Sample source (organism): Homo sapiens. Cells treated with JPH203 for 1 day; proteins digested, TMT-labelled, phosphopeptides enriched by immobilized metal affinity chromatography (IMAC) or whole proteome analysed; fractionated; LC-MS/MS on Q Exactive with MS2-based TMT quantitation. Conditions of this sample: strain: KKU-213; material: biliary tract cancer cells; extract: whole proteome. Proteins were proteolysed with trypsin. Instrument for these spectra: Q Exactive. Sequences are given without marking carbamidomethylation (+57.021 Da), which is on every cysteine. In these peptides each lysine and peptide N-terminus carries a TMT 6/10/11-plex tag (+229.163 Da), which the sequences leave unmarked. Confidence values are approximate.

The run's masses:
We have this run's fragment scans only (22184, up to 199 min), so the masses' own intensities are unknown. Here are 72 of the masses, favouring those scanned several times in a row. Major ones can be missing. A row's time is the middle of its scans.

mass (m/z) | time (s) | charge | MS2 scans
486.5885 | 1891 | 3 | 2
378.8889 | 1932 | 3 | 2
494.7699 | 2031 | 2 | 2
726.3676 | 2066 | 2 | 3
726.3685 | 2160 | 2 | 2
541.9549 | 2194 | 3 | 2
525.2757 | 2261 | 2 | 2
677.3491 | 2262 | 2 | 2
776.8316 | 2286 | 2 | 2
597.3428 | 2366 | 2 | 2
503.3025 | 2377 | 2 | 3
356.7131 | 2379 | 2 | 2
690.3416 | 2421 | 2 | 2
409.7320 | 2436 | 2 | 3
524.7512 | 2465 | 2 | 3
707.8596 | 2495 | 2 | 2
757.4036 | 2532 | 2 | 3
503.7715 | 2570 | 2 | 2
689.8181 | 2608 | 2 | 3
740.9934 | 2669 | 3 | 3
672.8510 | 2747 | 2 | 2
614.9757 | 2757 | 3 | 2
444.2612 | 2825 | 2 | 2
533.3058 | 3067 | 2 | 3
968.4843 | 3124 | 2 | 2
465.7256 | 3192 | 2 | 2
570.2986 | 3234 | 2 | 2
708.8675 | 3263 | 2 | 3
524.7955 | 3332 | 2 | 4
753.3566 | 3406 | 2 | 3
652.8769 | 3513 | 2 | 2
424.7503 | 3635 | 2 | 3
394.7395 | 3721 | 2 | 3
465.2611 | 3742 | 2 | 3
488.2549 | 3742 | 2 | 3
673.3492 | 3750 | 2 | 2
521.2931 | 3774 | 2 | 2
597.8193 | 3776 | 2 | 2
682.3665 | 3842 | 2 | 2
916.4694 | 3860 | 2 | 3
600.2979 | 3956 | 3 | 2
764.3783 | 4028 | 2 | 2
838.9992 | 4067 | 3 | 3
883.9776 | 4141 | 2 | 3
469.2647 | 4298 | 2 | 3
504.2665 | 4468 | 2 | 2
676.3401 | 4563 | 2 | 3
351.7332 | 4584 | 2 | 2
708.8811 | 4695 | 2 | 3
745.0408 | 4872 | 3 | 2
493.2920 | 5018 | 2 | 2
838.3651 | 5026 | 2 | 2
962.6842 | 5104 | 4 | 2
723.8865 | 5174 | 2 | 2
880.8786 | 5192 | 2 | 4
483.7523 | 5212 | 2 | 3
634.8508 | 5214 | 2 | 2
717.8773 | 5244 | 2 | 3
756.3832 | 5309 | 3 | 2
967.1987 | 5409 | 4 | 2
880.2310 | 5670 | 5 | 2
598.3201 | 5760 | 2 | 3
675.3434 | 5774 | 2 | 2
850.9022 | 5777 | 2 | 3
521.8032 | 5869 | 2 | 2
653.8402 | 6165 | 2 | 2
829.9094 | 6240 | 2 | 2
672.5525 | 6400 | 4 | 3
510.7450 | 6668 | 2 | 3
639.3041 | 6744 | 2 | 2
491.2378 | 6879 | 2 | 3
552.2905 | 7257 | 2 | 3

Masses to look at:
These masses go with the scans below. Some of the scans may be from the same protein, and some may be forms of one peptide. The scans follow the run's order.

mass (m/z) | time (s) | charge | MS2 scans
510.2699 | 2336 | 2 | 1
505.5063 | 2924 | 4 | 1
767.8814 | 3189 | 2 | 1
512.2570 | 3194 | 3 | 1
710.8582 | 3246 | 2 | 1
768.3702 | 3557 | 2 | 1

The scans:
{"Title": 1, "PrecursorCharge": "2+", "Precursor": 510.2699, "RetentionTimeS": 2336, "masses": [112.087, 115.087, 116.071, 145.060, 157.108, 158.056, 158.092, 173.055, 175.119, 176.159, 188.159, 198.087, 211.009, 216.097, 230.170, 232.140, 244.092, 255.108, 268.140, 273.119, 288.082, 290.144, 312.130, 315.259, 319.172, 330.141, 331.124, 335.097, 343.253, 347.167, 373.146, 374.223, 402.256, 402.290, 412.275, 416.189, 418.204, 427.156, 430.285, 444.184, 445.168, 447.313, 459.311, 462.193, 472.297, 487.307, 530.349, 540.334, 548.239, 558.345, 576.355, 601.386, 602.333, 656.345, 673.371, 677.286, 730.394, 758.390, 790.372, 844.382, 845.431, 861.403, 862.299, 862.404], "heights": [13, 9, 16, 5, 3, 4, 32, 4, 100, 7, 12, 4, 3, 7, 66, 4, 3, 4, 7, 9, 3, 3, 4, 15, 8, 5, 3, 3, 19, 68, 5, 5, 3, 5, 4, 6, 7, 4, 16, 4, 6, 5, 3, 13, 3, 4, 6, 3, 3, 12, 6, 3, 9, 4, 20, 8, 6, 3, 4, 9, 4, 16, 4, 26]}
Potential peptides:
* LSQN[Deamidated]GDR | 99%
Peak annotations: {"y1": 175.119, "y3": 347.167, "intact tag": 230.170, "y1-NH3": 158.092, "b4": 673.371, "b1": 343.253, "b2": 430.285, "a1": 315.259, "Imm-R-NH3": 112.087, "y4": 462.193, "b3": 558.345, "y2-NH3": 273.119, "y6": 677.286, "internal SQ": 216.097, "a3": 530.349, "b5": 730.394, "y4-NH3": 445.168, "y3-NH3": 330.141, "a2": 402.290, "internal N[Deamidated]G-CO": 145.060, "internal SQ-H2O": 198.087, "b2-H2O": 412.275, "internal N[Deamidated]G": 173.055, "y4-H2O": 444.184, "b4-NH3": 656.345, "b3-H2O": 540.334, "y1-H2O": 157.108, "internal SQN[Deamidated]": 331.124, "internal QN[Deamidated]": 244.092, "internal N[Deamidated]GD": 288.082, "y2": 290.144}

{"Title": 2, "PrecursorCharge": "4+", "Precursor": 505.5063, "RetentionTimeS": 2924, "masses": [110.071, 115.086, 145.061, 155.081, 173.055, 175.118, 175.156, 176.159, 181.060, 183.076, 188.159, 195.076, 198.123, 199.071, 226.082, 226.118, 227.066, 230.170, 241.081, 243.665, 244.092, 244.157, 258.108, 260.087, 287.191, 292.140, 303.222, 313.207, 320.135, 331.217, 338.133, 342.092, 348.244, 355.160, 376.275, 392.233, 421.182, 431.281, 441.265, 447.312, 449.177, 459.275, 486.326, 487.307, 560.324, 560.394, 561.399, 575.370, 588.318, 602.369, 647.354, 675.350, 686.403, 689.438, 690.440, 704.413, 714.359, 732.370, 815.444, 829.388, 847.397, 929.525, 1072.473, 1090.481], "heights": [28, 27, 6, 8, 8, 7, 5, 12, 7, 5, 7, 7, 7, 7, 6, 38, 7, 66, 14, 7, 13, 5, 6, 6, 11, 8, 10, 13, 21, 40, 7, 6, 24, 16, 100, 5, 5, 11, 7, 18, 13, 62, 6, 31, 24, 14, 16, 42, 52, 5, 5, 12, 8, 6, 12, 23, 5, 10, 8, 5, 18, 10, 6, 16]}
Potential peptides:
* TQESGDQDPQEAQK | 99%
Peak annotations: {"y1": 376.275, "intact tag": 230.170, "b2": 459.275, "b3": 588.318, "y3": 575.370, "b1": 331.217, "internal PQ": 226.118, "y2-NH3": 487.307, "a3": 560.324, "y4": 704.413, "b6": 847.397, "internal PQE": 355.160, "b8": 1090.481, "internal DQ": 244.092, "b4": 675.350, "a2": 431.281, "a1": 303.222, "y6": 929.525, "b5": 732.370, "y4-H2O": 686.403, "y5-NH3": 815.444, "internal GD": 173.055, "b2-H2O": 441.265, "internal PQ-CO": 198.123, "internal QE": 258.108, "internal SGD": 260.087, "internal SG": 145.061, "b8-H2O": 1072.473, "y2-H2O": 486.326, "y2-NH3²⁺": 244.157, "b6-H2O": 829.388, "a4": 647.354, "b5-H2O": 714.359}

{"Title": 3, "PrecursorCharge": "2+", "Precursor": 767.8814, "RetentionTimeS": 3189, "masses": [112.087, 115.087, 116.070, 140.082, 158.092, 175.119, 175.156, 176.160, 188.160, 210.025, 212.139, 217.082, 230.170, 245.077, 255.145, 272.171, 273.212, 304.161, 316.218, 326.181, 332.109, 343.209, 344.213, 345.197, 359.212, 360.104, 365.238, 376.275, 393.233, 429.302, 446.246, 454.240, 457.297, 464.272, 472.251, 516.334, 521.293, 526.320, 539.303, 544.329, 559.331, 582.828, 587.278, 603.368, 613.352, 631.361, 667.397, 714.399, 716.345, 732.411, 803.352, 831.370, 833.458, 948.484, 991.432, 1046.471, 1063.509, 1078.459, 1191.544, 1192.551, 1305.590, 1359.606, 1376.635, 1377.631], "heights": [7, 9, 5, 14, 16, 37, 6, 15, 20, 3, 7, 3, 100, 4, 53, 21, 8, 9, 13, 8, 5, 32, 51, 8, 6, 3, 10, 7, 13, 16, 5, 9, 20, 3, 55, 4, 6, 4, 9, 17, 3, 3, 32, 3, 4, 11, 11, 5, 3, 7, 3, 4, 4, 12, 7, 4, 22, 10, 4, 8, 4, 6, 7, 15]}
Potential peptides:
* NLSSTTDDEAPR | 99%
Peak annotations: {"intact tag": 230.170, "y4": 472.251, "y2-NH3": 255.145, "b1": 344.213, "y1": 175.119, "y5": 587.278, "y3": 343.209, "b8": 1063.509, "y2": 272.171, "b2": 457.297, "b3": 544.329, "a2": 429.302, "y1-NH3": 158.092, "a1": 316.218, "b7": 948.484, "b4": 631.361, "y10": 1078.459, "y4-H2O": 454.240, "b9": 1192.551, "y3-NH3": 326.181, "y9": 991.432, "Imm-R-NH3": 112.087, "b5": 732.411, "b5-H2O": 714.399, "internal TDD": 332.109, "b4-H2O": 613.352, "b6": 833.458, "internal DE": 245.077, "y11": 1191.544, "a3": 516.334, "b3-H2O": 526.320, "y7": 803.352, "internal TD": 217.082, "internal DDE": 360.104, "a4": 603.368}

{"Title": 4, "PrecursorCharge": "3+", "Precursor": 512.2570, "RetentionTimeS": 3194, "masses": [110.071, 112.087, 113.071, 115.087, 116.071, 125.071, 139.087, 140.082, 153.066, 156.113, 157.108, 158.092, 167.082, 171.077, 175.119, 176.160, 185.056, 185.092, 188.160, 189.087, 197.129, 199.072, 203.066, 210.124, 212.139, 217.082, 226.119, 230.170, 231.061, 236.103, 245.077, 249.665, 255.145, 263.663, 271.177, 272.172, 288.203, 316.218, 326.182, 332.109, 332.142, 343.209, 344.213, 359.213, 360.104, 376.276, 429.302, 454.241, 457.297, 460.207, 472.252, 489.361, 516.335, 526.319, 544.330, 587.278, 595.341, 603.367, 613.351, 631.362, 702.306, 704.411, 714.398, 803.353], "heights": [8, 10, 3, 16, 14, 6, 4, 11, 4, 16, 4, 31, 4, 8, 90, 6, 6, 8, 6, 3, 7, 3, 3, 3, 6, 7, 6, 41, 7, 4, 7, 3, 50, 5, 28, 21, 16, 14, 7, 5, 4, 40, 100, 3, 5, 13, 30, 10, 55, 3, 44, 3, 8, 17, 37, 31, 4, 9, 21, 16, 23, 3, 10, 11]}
Same neutral mass as scan 3, at another charge and at about the same time. The peaks in common include that scan's b3, b4, y1, y2, y3, y4, y5 and y7.
Potential peptides:
* NLSSTTDDEAPR | 99%
Peak annotations: {"b1": 344.213, "y1": 175.119, "b2": 457.297, "y2-NH3": 255.145, "y4": 472.252, "intact tag": 230.170, "y3": 343.209, "b3": 544.330, "y5": 587.278, "y1-NH3": 158.092, "a2": 429.302, "y6": 702.306, "y2": 272.172, "b4-H2O": 613.351, "b3-H2O": 526.319, "b4": 631.362, "a1": 316.218, "y7": 803.353, "y4-H2O": 454.241, "b5-H2O": 714.398, "Imm-R-NH3": 112.087, "a4": 603.367, "a3": 516.335, "internal ST-H2O": 171.077, "internal TD": 217.082, "internal DE": 245.077, "y3-NH3": 326.182, "internal DD": 231.061, "internal DDE": 360.104, "internal TDD": 332.109, "y1-H2O": 157.108, "internal DD-CO": 203.066, "internal TD-H2O": 199.072, "internal ST": 189.087}

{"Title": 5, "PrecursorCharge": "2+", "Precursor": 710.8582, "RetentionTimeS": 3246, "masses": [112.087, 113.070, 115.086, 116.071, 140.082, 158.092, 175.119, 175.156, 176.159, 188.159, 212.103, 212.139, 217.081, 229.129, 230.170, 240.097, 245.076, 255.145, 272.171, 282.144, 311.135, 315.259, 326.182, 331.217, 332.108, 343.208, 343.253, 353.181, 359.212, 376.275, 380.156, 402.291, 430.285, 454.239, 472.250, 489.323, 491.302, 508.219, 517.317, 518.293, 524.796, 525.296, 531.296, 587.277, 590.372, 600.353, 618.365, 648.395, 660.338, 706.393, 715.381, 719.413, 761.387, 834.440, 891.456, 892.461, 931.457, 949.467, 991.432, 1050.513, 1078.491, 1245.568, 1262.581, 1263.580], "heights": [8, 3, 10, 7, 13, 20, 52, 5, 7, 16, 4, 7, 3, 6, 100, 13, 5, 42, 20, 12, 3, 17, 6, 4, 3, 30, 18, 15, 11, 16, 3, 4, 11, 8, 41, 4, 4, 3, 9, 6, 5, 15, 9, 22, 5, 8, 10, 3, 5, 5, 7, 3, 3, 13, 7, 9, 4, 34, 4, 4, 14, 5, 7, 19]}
Against scan 3, the neutral mass is about 114.05 Da lighter. Recurring here: that scan's y1, y2, y3, y4, y5 and y9. Shifted by that mass: scan 3's b2 to 343.253 (b1 here), b3 to 430.285 (b2 here), b4 to 517.317 (b3 here), b5 to 618.365 (b4 here), b6 to 719.413 (b5 here).
Potential peptides:
* LSSTTDDEAPR | 99%
Peak annotations: {"intact tag": 230.170, "y1": 175.119, "y2-NH3": 255.145, "y4": 472.250, "b7": 949.467, "y3": 343.208, "y5": 587.277, "y2": 272.171, "y1-NH3": 158.092, "b1": 343.253, "a1": 315.259, "b6": 834.440, "b2": 430.285, "b4": 618.365, "b3": 517.317, "Imm-R-NH3": 112.087, "y4-H2O": 454.239, "b4-H2O": 600.353, "y3-NH3": 326.182, "internal DE": 245.076, "a4": 590.372, "a2": 402.291, "y9": 991.432, "a3": 489.323, "b7-H2O": 931.457, "internal TDD": 332.108, "b5": 719.413, "internal TD": 217.081}

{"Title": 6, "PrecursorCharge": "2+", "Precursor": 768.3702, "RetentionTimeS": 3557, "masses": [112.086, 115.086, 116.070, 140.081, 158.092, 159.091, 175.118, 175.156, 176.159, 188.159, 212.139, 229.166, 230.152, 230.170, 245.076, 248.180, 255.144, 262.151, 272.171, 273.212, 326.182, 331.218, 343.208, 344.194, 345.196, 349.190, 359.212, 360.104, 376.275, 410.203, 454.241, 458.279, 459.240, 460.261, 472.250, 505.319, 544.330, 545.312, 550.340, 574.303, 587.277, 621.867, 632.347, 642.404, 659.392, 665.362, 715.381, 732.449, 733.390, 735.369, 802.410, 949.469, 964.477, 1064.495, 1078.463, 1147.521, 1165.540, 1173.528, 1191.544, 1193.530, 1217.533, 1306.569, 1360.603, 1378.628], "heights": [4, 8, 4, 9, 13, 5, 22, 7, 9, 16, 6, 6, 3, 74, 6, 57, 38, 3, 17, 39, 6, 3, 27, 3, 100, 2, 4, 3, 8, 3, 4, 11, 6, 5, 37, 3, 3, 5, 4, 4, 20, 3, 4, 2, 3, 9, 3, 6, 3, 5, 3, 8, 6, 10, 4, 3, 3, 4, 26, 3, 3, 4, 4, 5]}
Against scan 4, the neutral mass is about 0.98 Da heavier. The peaks in common include scan 4's y1, y2, y3, y4 and y5. Moved by the same mass: that scan's b1 to 345.196, b2 to 458.279, b3 to 545.312, b4 to 632.347.
Potential peptides:
* N[Deamidated]LSSTTDDEAPR | 99%
Peak annotations: {"b1": 345.196, "intact tag": 230.170, "y2-NH3": 255.144, "y4": 472.250, "y3": 343.208, "y11": 1191.544, "y1": 175.118, "y5": 587.277, "y2": 272.171, "y1-NH3": 158.092, "b2": 458.279, "b8": 1064.495, "b7": 949.469, "y3-NH3": 326.182, "internal DE": 245.076, "b3": 545.312, "y4-H2O": 454.241, "Imm-R-NH3": 112.086, "b4": 632.347, "y11-H2O": 1173.528, "y10": 1078.463, "b9": 1193.530, "b5": 733.390, "a9": 1165.540, "b5-H2O": 715.381, "internal DDE": 360.104}

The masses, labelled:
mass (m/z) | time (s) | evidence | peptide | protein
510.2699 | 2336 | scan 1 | LSQN[Deamidated]GDR | LAD1
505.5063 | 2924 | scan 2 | TQESGDQDPQEAQK | LAD1
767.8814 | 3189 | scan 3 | NLSSTTDDEAPR | LAD1
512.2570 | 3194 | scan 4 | NLSSTTDDEAPR | LAD1
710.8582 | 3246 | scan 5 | LSSTTDDEAPR | LAD1
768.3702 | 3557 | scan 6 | N[Deamidated]LSSTTDDEAPR | LAD1

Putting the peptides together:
- Scans 1, 2, 3, 4, 5 and 6: 4 peptides of Ladinin-1 (LAD1, O00515). These scans cover residues 36-54 and 482-495 of its 517 residues.